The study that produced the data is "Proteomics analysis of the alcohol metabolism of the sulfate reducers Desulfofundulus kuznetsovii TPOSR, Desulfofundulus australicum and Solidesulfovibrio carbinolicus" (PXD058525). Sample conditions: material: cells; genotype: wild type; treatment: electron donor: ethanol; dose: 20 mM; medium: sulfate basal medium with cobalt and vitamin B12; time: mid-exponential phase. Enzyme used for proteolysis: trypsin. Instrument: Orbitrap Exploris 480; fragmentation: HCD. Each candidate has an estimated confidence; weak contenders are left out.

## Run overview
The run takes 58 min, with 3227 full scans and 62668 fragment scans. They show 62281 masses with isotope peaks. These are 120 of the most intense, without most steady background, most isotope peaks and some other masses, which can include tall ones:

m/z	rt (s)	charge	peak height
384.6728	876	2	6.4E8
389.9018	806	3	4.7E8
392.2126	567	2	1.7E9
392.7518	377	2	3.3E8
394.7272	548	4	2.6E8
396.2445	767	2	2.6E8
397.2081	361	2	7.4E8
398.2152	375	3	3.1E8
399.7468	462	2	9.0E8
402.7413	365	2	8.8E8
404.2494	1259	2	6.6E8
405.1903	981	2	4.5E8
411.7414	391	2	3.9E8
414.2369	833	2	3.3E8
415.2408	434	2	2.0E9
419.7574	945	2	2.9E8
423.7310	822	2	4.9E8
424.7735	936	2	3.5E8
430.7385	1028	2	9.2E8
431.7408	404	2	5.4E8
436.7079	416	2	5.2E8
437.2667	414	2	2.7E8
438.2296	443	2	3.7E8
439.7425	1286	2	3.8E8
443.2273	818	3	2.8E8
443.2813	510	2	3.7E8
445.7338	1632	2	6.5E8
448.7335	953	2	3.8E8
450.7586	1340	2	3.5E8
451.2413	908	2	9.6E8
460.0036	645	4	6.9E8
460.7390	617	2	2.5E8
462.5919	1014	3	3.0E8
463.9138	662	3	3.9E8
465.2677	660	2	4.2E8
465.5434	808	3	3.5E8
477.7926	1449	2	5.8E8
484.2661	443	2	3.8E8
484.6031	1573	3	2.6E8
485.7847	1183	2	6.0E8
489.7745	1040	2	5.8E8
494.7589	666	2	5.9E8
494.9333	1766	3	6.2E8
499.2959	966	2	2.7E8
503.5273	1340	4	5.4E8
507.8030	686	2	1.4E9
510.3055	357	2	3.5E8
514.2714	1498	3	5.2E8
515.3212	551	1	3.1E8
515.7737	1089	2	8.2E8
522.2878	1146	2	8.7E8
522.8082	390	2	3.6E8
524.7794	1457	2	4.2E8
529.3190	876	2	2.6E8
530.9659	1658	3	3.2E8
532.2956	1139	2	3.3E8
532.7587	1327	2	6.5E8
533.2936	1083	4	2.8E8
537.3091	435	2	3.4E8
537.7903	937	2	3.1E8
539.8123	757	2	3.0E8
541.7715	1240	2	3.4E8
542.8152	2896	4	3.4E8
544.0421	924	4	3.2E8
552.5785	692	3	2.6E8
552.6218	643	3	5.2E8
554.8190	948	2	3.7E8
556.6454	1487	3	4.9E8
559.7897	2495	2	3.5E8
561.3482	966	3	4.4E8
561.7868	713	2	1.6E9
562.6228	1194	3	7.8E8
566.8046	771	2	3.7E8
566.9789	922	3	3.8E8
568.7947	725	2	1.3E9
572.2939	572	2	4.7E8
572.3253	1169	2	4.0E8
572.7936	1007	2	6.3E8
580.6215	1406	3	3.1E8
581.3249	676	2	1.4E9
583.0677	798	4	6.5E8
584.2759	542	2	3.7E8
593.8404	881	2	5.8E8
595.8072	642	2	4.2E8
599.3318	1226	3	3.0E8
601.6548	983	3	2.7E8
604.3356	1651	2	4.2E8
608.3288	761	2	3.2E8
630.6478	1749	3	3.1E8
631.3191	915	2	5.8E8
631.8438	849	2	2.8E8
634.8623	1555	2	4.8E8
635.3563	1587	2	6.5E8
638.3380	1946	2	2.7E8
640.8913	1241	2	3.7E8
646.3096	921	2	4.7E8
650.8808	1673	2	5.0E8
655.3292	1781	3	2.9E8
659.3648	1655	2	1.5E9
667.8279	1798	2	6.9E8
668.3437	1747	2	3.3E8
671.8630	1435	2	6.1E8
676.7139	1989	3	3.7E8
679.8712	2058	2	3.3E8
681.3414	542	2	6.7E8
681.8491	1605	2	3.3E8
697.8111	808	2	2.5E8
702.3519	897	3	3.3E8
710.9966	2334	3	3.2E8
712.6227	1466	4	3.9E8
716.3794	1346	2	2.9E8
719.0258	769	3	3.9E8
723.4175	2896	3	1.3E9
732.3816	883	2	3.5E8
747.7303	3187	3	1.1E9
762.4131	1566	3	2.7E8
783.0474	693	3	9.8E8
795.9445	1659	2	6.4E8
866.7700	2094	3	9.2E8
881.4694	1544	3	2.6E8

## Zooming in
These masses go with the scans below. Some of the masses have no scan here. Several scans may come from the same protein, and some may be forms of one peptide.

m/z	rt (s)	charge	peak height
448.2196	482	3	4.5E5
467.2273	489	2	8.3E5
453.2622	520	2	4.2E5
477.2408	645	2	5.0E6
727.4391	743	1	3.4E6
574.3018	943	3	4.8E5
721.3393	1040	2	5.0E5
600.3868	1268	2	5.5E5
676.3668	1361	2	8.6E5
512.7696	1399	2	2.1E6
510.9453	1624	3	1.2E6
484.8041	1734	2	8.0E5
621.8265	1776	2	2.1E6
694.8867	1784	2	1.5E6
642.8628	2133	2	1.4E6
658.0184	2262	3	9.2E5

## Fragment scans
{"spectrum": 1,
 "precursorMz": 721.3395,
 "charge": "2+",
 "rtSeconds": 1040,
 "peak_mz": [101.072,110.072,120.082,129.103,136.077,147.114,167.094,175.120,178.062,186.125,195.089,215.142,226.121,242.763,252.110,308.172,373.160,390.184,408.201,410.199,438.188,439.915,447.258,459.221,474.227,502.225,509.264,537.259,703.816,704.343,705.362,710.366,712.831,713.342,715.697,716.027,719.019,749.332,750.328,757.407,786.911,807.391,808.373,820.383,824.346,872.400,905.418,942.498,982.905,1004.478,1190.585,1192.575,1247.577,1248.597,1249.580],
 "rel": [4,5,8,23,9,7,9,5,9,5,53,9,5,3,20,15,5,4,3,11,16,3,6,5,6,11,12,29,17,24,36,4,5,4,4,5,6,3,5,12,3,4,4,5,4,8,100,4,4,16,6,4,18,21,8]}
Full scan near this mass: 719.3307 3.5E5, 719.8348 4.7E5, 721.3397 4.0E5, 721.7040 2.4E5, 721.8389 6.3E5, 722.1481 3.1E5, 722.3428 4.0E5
Sequence: GHGWVPGMTSEQR
Match confidence: 99%
Protein: Lytic murein transglycosylase (C3Y92_17250, A0A4P6HQA3, Solidesulfovibrio carbinolicus)
Assigned peaks:
101.07	imm(Q)
110.07	imm(H)
167.09	a2
175.12	y1
195.09	b2
252.11	b3
438.19	b4
502.23	y4-17
509.26	a5
537.26	b5
712.83	precursor-17^2
808.37	y7
905.42	y8
1004.48	y9
1190.59	y10
1247.58	y11

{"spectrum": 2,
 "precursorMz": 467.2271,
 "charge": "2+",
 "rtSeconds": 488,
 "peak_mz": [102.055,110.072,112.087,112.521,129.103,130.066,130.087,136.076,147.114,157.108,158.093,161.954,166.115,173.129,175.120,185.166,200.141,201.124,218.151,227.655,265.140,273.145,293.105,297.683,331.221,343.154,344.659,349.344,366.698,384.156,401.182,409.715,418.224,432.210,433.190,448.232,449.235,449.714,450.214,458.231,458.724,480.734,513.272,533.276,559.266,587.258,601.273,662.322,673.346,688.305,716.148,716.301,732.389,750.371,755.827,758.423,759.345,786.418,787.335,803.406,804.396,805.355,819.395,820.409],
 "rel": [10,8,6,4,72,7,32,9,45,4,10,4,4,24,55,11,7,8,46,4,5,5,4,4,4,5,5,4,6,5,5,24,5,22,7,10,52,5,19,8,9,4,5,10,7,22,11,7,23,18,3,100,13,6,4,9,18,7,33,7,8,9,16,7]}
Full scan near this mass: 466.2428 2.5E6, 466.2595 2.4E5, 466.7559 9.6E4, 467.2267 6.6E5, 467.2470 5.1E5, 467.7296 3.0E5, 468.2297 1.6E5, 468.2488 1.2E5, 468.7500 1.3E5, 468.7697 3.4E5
Sequence: DREWEAK
Match confidence: 99%
Protein: 3-octaprenyl-4-hydroxybenzoate carboxy-lyase (C3Y92_05150, A0A4P6HHQ7, Solidesulfovibrio carbinolicus)
Assigned peaks:
102.06	imm(E)
112.09	imm(R-17)
129.10	y1-18
130.09	y1-17
147.11	y1
200.14	y2-18
201.12	y2-17
218.15	y2
384.16	b3-17
401.18	b3
409.72	y6^2
533.28	y4
559.27	a4
587.26	b4
601.27	int REWE
662.32	y5
688.31	a5
716.30	b5
759.35	a6
787.34	b6

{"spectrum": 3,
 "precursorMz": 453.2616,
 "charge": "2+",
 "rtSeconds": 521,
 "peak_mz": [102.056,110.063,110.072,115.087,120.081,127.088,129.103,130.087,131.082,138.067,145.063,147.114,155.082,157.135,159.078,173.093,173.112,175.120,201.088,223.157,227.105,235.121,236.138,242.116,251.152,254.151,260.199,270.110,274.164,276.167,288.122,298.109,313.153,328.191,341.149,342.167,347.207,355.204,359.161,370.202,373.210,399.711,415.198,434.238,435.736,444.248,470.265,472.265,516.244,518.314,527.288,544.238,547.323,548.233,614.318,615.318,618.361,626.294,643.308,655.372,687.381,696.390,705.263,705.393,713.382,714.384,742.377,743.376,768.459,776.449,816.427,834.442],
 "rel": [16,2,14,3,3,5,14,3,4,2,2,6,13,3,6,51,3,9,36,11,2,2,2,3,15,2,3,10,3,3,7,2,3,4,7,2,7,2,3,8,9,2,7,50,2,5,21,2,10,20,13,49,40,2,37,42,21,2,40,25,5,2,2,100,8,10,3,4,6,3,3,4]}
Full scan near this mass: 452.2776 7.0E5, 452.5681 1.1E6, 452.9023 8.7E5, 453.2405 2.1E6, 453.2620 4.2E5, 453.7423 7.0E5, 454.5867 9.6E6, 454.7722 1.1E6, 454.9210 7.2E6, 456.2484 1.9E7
Sequence: HLHPFVR
Match confidence: 85%
Close rivals: another sequence or form (prob. 15%)
Protein: 3-octaprenyl-4-hydroxybenzoate carboxy-lyase (C3Y92_05150, A0A4P6HHQ7, Solidesulfovibrio carbinolicus)
Assigned peaks:
110.07	imm(H)
120.08	imm(F)
175.12	y1
223.16	a2
251.15	b2
328.19	y5^2
370.20	b3-18
518.31	y4
614.32	b5-18
655.37	y5
768.46	y6
Further peaks fit a co-eluting peptide: REEEVVSGPPEK (3+, m/z 452.57): y1 147.11, y3 373.21, b3 415.20, y4 470.27, y5 527.29, b4 544.24, b5 643.31, b6 742.38

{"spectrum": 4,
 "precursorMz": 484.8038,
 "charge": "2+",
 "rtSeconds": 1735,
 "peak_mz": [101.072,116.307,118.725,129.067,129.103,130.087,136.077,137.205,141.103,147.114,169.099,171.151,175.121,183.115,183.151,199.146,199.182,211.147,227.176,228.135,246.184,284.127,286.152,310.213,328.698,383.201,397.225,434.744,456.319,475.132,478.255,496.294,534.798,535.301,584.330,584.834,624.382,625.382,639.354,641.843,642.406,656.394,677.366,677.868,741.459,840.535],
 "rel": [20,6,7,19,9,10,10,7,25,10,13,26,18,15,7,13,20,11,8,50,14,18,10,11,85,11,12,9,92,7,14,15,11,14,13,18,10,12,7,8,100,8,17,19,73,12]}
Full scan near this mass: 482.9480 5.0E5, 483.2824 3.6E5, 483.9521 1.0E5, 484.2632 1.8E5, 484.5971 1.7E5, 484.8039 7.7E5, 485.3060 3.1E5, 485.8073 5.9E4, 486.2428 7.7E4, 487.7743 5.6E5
Sequence: GAVVWPIVK
Match confidence: 99%
Protein: Probable membrane transporter protein (C3Y92_08710, A0A4P6HJK8, Solidesulfovibrio carbinolicus)
Assigned peaks:
101.07	a2
129.07	b2
129.10	y1-18
130.09	y1-17
147.11	y1
171.15	int VV-28
183.15	int PI-28
199.15	int VV
211.15	int PI
228.14	b3
246.18	y2
310.21	int PIV
397.23	int WPI
456.32	y4
496.29	int VWPI
625.38	y5-17
642.41	y5
741.46	y6
840.54	y7

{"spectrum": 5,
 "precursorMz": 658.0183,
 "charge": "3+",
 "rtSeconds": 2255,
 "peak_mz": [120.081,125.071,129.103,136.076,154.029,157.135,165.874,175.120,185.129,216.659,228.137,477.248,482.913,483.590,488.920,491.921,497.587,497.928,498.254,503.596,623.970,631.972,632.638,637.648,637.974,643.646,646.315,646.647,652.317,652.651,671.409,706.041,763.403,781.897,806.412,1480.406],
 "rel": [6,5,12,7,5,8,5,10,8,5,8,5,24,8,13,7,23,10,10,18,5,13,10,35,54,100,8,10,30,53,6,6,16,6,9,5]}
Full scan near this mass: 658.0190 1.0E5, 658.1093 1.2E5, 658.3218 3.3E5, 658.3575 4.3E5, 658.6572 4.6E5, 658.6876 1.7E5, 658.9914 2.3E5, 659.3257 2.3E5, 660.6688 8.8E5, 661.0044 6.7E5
Sequence: unknown

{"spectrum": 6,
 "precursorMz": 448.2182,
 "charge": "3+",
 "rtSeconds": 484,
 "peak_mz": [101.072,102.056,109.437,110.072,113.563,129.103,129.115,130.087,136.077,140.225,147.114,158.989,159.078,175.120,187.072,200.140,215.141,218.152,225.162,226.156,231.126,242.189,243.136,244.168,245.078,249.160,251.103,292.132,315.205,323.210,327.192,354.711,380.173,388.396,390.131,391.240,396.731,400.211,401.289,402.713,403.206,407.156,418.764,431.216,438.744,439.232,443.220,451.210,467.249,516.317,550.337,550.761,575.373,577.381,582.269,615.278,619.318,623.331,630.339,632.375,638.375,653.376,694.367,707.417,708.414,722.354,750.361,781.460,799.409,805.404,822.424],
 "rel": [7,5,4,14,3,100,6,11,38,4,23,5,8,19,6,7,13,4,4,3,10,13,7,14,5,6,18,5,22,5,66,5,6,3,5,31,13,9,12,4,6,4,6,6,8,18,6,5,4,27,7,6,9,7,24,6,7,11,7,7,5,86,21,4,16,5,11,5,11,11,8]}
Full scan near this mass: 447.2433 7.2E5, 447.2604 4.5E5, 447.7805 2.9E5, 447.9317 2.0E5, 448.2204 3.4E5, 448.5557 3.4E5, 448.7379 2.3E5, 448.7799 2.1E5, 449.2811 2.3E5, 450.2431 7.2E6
Sequence: IEDYQANGHAPK
Match confidence: 90%
Protein: 3-octaprenyl-4-hydroxybenzoate carboxy-lyase (C3Y92_05150, A0A4P6HHQ7, Solidesulfovibrio carbinolicus)
Assigned peaks:
101.07	imm(Q)
102.06	imm(E)
110.07	imm(H)
129.10	y1-18
130.09	y1-17
136.08	imm(Y)
147.11	y1
215.14	a2
226.16	y2-18
243.14	b2
244.17	y2
315.21	y3
380.17	int ANGH
403.21	y8-17^2
407.16	int DYQ
550.76	y10^2
615.28	y11^2
623.33	y6
694.37	y7
805.40	y8-17
822.42	y8

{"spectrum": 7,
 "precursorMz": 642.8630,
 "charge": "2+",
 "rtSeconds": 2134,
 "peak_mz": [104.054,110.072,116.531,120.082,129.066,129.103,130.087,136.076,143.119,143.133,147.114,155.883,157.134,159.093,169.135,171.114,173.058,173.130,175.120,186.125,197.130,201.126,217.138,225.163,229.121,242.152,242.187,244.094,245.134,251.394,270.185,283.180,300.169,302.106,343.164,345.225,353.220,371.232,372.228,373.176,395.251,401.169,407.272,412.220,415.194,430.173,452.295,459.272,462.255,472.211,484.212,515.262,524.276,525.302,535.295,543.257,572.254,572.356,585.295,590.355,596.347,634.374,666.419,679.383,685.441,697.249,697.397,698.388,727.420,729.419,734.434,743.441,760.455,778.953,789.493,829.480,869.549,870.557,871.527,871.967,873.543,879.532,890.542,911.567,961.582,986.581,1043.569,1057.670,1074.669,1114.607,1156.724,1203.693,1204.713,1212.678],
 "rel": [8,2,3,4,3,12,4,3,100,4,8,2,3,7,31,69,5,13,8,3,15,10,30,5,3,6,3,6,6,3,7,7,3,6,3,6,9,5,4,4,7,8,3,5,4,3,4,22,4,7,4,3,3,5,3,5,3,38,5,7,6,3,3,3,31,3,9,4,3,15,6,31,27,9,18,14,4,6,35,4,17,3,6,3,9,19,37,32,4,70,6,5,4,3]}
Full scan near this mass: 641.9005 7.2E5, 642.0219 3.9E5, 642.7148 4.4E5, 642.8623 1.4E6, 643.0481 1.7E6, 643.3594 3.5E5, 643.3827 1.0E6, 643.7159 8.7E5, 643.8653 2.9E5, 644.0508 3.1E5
Sequence: AVAGDWLLNGIR
Match confidence: 99%
Protein: 3-octaprenyl-4-hydroxybenzoate carboxy-lyase (C3Y92_05150, A0A4P6HHQ7, Solidesulfovibrio carbinolicus)
Assigned peaks:
129.07	int AG
143.12	a2
159.09	imm(W)
171.11	b2
173.06	int GD
175.12	y1
242.15	b3
244.09	int AGD
343.16	int VAGD
345.23	y3
430.17	int AGDW
459.27	y4
572.36	y5
685.44	y6
871.53	y7
1043.57	y9
1114.61	y10
Further peaks fit a co-eluting peptide: GIVTVGDEVAIIGIKDTVK (3+, m/z 643.04): y1 147.11, b3 270.19, b4 371.23, y4 462.26, y5 590.36, y8 873.54, y10 1057.67

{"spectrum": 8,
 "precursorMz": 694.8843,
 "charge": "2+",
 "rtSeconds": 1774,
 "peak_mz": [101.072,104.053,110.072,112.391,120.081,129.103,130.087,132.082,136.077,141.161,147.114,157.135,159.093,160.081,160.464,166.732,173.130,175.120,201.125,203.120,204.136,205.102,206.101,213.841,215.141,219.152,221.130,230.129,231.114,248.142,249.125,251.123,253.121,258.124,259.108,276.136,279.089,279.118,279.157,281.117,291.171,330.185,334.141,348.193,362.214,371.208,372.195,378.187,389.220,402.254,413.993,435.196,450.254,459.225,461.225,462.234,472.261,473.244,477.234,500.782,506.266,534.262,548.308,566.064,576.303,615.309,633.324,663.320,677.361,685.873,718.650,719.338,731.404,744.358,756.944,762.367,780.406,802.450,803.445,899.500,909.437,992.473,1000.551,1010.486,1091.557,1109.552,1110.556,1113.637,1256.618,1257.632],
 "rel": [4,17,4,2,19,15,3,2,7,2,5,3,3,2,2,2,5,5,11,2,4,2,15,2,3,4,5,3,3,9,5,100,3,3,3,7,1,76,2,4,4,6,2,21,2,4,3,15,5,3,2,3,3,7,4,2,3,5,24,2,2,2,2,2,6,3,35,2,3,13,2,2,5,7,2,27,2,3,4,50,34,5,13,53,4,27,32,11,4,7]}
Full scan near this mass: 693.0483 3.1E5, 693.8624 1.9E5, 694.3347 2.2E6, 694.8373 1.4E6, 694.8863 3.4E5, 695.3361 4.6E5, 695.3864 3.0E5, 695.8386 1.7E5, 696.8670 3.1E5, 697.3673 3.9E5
Sequence: QFLTPASIEAGVR
Match confidence: 99%
Protein: Lytic murein transglycosylase (C3Y92_17250, A0A4P6HQA3, Solidesulfovibrio carbinolicus)
Assigned peaks:
101.07	a1
120.08	imm(F)
175.12	y1
248.14	a2
258.12	b2-18
259.11	b2-17
276.14	b2
371.21	b3-18
372.20	b3-17
389.22	b3
402.25	y4
450.25	y9^2
472.26	b4-18
473.24	b4-17
500.78	y10^2
685.87	precursor-18^2
731.40	y7
802.45	y8
899.50	y9
1000.55	y10
1113.64	y11
Further peaks fit a co-eluting peptide: MFVTFEGVEGSGK (2+, m/z 694.34): y1 147.11, y2 204.14, b2 279.12, y3 291.17, y4 348.19, b3 378.19, y5 477.23, y6 576.30, y7 633.32, y8 762.37, y9 909.44, y10 1010.49, y11 1109.55, y12 1256.62

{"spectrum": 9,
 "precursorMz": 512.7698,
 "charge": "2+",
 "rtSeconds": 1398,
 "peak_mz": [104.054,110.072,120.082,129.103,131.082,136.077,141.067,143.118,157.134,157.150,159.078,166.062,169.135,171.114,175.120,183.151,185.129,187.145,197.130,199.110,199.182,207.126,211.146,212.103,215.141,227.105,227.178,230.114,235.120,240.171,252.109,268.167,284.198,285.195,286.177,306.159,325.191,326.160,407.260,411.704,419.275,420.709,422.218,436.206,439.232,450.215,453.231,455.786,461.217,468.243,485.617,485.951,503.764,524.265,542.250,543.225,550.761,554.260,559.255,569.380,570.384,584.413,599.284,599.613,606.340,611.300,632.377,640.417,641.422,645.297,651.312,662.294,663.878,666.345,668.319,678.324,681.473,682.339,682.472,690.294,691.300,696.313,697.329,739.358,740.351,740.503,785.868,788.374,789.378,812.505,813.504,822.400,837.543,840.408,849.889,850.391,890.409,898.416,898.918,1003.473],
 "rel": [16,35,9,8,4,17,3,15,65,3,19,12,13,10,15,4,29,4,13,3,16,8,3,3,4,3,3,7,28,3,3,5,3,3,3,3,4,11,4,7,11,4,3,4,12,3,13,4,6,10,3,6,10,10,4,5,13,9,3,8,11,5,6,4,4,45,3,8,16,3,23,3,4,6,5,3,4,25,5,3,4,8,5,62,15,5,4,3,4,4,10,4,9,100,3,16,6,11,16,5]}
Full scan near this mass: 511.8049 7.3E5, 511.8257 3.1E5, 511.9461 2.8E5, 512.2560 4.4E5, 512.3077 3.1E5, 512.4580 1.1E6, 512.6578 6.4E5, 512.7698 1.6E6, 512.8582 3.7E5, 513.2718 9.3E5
Sequence: ALTGASAFMR
Match confidence: 99%
Protein: 3-octaprenyl-4-hydroxybenzoate carboxy-lyase (C3Y92_05150, A0A4P6HHQ7, Solidesulfovibrio carbinolicus)
Assigned peaks:
104.05	imm(M)
120.08	imm(F)
131.08	int TG-28
141.07	int TG-18
157.13	a2
159.08	int TG
175.12	y1
185.13	b2
187.15	int LT-28
197.13	int LT-18
212.10	int TGA-18
215.14	int LT
230.11	int TGA
268.17	b3-18
286.18	b3
306.16	y2
325.19	b4-18
411.70	y8-18^2
420.71	y8^2
436.21	y3-17
453.23	y3
468.24	y9-18^2
503.76	precursor-18^2
524.27	y4
611.30	y5
682.34	y6
739.36	y7
822.40	y8-18
840.41	y8
Further peaks fit a co-eluting peptide: ILGLMPHPEAFNHPTNHPDYTR (5+, m/z 512.26): b2 227.18, b3 284.20, y3 439.23, y4 554.26, y5 651.31, y6 788.37

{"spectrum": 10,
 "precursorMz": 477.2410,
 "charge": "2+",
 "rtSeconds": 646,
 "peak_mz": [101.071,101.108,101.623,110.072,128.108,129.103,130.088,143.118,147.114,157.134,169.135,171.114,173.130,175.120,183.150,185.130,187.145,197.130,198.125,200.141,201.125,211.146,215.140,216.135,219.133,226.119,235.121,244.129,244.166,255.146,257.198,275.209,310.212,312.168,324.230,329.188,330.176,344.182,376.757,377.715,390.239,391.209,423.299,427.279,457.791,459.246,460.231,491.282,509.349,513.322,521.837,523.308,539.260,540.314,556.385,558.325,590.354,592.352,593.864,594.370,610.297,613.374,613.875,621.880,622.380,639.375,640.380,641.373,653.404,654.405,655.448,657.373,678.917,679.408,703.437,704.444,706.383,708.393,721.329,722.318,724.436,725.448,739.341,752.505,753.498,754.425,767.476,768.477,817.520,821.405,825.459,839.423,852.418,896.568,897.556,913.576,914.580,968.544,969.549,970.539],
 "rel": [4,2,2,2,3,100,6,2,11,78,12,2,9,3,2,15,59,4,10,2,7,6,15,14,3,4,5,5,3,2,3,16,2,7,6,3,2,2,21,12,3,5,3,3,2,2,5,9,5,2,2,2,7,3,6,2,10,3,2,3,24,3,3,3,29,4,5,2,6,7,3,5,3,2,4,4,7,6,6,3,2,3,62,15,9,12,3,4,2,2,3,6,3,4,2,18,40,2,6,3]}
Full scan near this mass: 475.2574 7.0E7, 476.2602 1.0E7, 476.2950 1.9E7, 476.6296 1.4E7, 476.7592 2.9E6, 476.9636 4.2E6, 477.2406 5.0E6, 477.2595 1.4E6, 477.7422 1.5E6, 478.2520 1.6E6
Sequence: TLEASNYR
Match confidence: 99%
Protein: Lytic murein transglycosylase (C3Y92_17250, A0A4P6HQA3, Solidesulfovibrio carbinolicus)
Assigned peaks:
175.12	y1
187.15	a2
197.13	b2-18
215.14	b2
344.18	b3
539.26	y4
610.30	y5
721.33	y6-18
722.32	y6-17
739.34	y6
852.42	y7

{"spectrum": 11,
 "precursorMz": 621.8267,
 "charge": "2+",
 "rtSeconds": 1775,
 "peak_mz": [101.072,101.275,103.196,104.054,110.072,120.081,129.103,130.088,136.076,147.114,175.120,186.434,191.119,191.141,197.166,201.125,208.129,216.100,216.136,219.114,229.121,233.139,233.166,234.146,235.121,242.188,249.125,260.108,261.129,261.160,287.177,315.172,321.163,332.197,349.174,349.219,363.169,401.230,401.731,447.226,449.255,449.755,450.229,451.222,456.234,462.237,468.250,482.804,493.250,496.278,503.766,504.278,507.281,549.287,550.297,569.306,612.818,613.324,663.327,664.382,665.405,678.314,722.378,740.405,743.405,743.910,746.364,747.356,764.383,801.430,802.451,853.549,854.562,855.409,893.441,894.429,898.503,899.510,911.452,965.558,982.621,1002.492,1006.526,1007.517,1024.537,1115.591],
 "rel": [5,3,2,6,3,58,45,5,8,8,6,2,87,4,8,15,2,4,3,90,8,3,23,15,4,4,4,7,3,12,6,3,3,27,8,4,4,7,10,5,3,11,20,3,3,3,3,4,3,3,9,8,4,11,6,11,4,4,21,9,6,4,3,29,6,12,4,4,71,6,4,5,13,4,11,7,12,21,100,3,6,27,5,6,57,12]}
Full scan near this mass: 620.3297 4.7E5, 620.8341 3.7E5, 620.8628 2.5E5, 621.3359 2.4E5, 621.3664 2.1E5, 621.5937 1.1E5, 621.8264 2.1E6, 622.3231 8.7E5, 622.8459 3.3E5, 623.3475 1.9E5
Sequence: AFLFTNVTDSK
Match confidence: 99%
Protein: 3-octaprenyl-4-hydroxybenzoate carboxy-lyase (C3Y92_05150, A0A4P6HHQ7, Solidesulfovibrio carbinolicus)
Assigned peaks:
120.08	imm(F)
129.10	y1-18
130.09	y1-17
147.11	y1
191.12	a2
201.13	int VT
216.10	int TN
216.14	y2-18
219.11	b2
233.17	int FL-28
234.15	y2
249.13	int FT
261.16	int FL
332.20	b3
349.17	y3
363.17	int FTN
447.23	y8-18^2
456.23	y8^2
462.24	int FTNV
503.77	y9-18^2
549.29	y5
612.82	precursor-18^2
613.32	precursor-18^2+i
747.36	y7-17
764.38	y7
893.44	y8-18
894.43	y8-17
911.45	y8
1006.53	y9-18
1007.52	y9-17
1024.54	y9

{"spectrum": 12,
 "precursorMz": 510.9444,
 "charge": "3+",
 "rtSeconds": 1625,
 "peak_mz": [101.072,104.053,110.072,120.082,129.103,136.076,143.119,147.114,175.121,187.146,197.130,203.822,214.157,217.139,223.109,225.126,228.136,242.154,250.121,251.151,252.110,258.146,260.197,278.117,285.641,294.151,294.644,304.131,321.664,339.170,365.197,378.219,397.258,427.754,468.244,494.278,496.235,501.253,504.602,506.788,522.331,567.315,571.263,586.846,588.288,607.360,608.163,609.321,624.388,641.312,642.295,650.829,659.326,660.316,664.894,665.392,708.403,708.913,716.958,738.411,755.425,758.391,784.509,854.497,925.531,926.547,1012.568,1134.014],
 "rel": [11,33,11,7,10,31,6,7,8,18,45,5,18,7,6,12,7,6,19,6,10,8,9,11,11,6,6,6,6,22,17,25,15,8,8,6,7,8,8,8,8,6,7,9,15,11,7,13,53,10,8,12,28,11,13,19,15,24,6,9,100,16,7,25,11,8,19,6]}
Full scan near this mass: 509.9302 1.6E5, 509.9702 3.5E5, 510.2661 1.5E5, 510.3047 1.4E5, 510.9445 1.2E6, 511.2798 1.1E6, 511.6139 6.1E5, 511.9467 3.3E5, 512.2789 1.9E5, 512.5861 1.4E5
Sequence: QLNYSAVMLNHLK
Match confidence: 99%
Protein: 3-octaprenyl-4-hydroxybenzoate carboxy-lyase (C3Y92_05150, A0A4P6HHQ7, Solidesulfovibrio carbinolicus)
Assigned peaks:
101.07	a1
104.05	imm(M)
110.07	imm(H)
129.10	y1-18
136.08	imm(Y)
147.11	y1
214.16	a2
225.13	b2-17
228.14	int LN
242.15	b2
250.12	int NY-28
251.15	int HL
252.11	int NH
258.15	int SAV
260.20	y2
278.12	int NY
339.17	b3-17
365.20	int LNH
378.22	y6^2
397.26	y3
427.75	y7^2
494.28	y4-17
496.24	int MLNH
501.25	b4-18
506.79	y9^2
588.29	b5-18
607.36	y5-17
624.39	y5
659.33	b6-18
738.41	y6-17
755.43	y6
758.39	b7-18
854.50	y7
925.53	y8
1012.57	y9

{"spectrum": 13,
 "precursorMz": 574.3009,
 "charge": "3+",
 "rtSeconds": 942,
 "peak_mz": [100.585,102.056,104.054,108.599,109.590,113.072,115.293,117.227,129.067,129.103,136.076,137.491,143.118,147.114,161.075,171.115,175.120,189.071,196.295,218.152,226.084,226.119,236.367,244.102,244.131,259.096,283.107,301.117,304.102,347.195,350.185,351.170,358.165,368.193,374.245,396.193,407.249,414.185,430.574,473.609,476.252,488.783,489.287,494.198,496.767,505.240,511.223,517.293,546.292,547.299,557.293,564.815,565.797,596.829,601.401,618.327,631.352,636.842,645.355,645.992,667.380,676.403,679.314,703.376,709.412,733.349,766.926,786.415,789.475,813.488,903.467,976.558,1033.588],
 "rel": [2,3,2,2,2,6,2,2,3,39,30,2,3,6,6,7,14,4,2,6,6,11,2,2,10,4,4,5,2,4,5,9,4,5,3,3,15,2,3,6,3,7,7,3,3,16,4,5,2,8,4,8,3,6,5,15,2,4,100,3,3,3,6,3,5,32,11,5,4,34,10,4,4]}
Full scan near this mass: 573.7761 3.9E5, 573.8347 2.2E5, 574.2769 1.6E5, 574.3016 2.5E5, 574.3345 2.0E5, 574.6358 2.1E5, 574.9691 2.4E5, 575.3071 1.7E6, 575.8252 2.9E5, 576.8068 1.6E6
Sequence: GMDKPVTGFSAEAVRR
Match confidence: 90%
Protein: Fis family transcriptional regulator (C3Y92_15610, A0A4P6HT23, Solidesulfovibrio carbinolicus)
Assigned peaks:
102.06	imm(E)
104.05	imm(M)
161.08	a2
175.12	y1
189.07	b2
304.10	b3
414.19	b4-18
496.77	y9^2
547.30	y10^2
596.83	y11^2
636.84	y12-17^2
645.36	y12^2
709.41	y13^2
766.93	y14^2
Further peaks fit a co-eluting peptide: ENGIDLSQDR (2+, m/z 573.78): b3 301.12, y4 505.24, y5 618.33, y8 903.47

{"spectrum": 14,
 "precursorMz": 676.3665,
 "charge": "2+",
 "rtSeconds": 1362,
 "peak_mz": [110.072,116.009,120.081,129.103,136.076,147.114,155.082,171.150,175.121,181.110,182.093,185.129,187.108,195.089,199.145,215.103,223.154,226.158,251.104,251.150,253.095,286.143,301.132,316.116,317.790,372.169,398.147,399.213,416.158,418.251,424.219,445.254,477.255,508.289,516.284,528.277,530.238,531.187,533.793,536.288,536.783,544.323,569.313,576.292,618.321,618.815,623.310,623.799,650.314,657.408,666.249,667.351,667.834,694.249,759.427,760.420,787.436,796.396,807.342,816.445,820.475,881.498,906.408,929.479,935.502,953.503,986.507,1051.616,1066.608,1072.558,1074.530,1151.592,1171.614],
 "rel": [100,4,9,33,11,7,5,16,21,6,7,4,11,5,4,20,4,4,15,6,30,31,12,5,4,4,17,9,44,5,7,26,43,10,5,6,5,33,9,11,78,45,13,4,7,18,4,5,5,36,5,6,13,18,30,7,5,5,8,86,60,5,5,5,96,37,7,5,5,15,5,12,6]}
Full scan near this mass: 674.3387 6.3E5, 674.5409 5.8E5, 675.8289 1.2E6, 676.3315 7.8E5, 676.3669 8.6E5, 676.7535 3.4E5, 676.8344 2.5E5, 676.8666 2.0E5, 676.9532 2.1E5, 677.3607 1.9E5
Sequence: DVALHGPMIGVSR
Match confidence: 99%
Protein: 3-octaprenyl-4-hydroxybenzoate carboxy-lyase (C3Y92_05150, A0A4P6HHQ7, Solidesulfovibrio carbinolicus)
Assigned peaks:
110.07	imm(H)
155.08	int GP
175.12	y1
185.13	int AL
187.11	a2
195.09	int HG
215.10	b2
223.15	int LH-28
251.15	int LH
286.14	b3
418.25	y4
477.26	y9^2
508.29	a5
533.79	y10^2
536.29	b5
536.78	b11-18^2
569.31	y11^2
667.35	precursor-18^2
759.43	y7
816.45	y8
935.50	y9-18
953.50	y9
1066.61	y10
1072.56	b11-18
Further peaks fit a co-eluting peptide: DYHDYIVGNVR (2+, m/z 675.83): b3 416.16, y4 445.25, b4 531.19, y5 544.32, y6 657.41, b5 694.25, y7 820.48, b7 906.41

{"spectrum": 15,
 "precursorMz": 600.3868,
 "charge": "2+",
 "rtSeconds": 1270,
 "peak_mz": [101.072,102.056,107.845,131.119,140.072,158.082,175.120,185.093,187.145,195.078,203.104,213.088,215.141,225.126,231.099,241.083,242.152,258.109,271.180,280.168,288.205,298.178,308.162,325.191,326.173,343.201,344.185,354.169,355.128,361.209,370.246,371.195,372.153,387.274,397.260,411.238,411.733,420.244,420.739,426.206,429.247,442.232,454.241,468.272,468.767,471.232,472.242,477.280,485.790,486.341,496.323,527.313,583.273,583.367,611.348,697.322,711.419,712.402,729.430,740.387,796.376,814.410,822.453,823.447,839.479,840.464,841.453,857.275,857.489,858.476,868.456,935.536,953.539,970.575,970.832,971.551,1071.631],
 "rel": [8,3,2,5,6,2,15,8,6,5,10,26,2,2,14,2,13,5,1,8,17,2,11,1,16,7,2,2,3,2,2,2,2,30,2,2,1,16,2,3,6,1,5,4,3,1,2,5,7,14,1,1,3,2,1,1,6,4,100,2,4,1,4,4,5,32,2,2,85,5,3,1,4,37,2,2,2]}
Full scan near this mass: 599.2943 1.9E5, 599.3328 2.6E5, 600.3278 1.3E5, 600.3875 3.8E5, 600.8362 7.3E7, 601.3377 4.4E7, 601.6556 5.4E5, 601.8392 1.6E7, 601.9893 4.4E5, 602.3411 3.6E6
Sequence: unidentified
Several fragments fit a peptide of similar m/z: ETLQENVVLR (2+, m/z 600.84): y1 175.12, b2 231.10, y2 288.21, y3 387.27, b4 472.24, y4 486.34, y6 729.43, y7 857.49

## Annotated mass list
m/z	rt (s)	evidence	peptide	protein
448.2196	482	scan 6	IEDYQANGHAPK	3-octaprenyl-4-hydroxybenzoate carboxy-lyase (A0A4P6HHQ7)
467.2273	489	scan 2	DREWEAK	3-octaprenyl-4-hydroxybenzoate carboxy-lyase (A0A4P6HHQ7)
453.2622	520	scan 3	HLHPFVR	3-octaprenyl-4-hydroxybenzoate carboxy-lyase (A0A4P6HHQ7)
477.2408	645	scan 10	TLEASNYR	Lytic murein transglycosylase (A0A4P6HQA3)
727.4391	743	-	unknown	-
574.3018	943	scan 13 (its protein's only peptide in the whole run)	GMDKPVTGFSAEAVRR	Fis family transcriptional regulator (A0A4P6HT23) (rests on one peptide)
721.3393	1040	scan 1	GHGWVPGMTSEQR	Lytic murein transglycosylase (A0A4P6HQA3)
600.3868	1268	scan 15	unknown	-
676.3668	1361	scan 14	DVALHGPMIGVSR	3-octaprenyl-4-hydroxybenzoate carboxy-lyase (A0A4P6HHQ7)
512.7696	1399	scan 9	ALTGASAFMR	3-octaprenyl-4-hydroxybenzoate carboxy-lyase (A0A4P6HHQ7)
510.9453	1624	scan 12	QLNYSAVMLNHLK	3-octaprenyl-4-hydroxybenzoate carboxy-lyase (A0A4P6HHQ7)
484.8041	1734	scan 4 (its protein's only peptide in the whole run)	GAVVWPIVK	Probable membrane transporter protein (A0A4P6HJK8) (rests on one peptide)
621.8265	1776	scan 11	AFLFTNVTDSK	3-octaprenyl-4-hydroxybenzoate carboxy-lyase (A0A4P6HHQ7)
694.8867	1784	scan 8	QFLTPASIEAGVR	Lytic murein transglycosylase (A0A4P6HQA3)
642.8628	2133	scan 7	AVAGDWLLNGIR	3-octaprenyl-4-hydroxybenzoate carboxy-lyase (A0A4P6HHQ7)
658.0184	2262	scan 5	unknown	-

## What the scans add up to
- Scans 1, 8 and 10: 3 peptides of Lytic murein transglycosylase (C3Y92_17250, A0A4P6HQA3, Solidesulfovibrio carbinolicus). These scans cover residues 112-132 and 288-300 of its 330 residues.
- Scans 2, 3, 6, 7, 9, 11, 12 and 14: 8 peptides of 3-octaprenyl-4-hydroxybenzoate carboxy-lyase (C3Y92_05150, A0A4P6HHQ7, Solidesulfovibrio carbinolicus). These scans cover residues 37-43, 61-71, 348-360, 370-382, 400-409, 446-457, 460-466 and 528-539 of its 587 residues.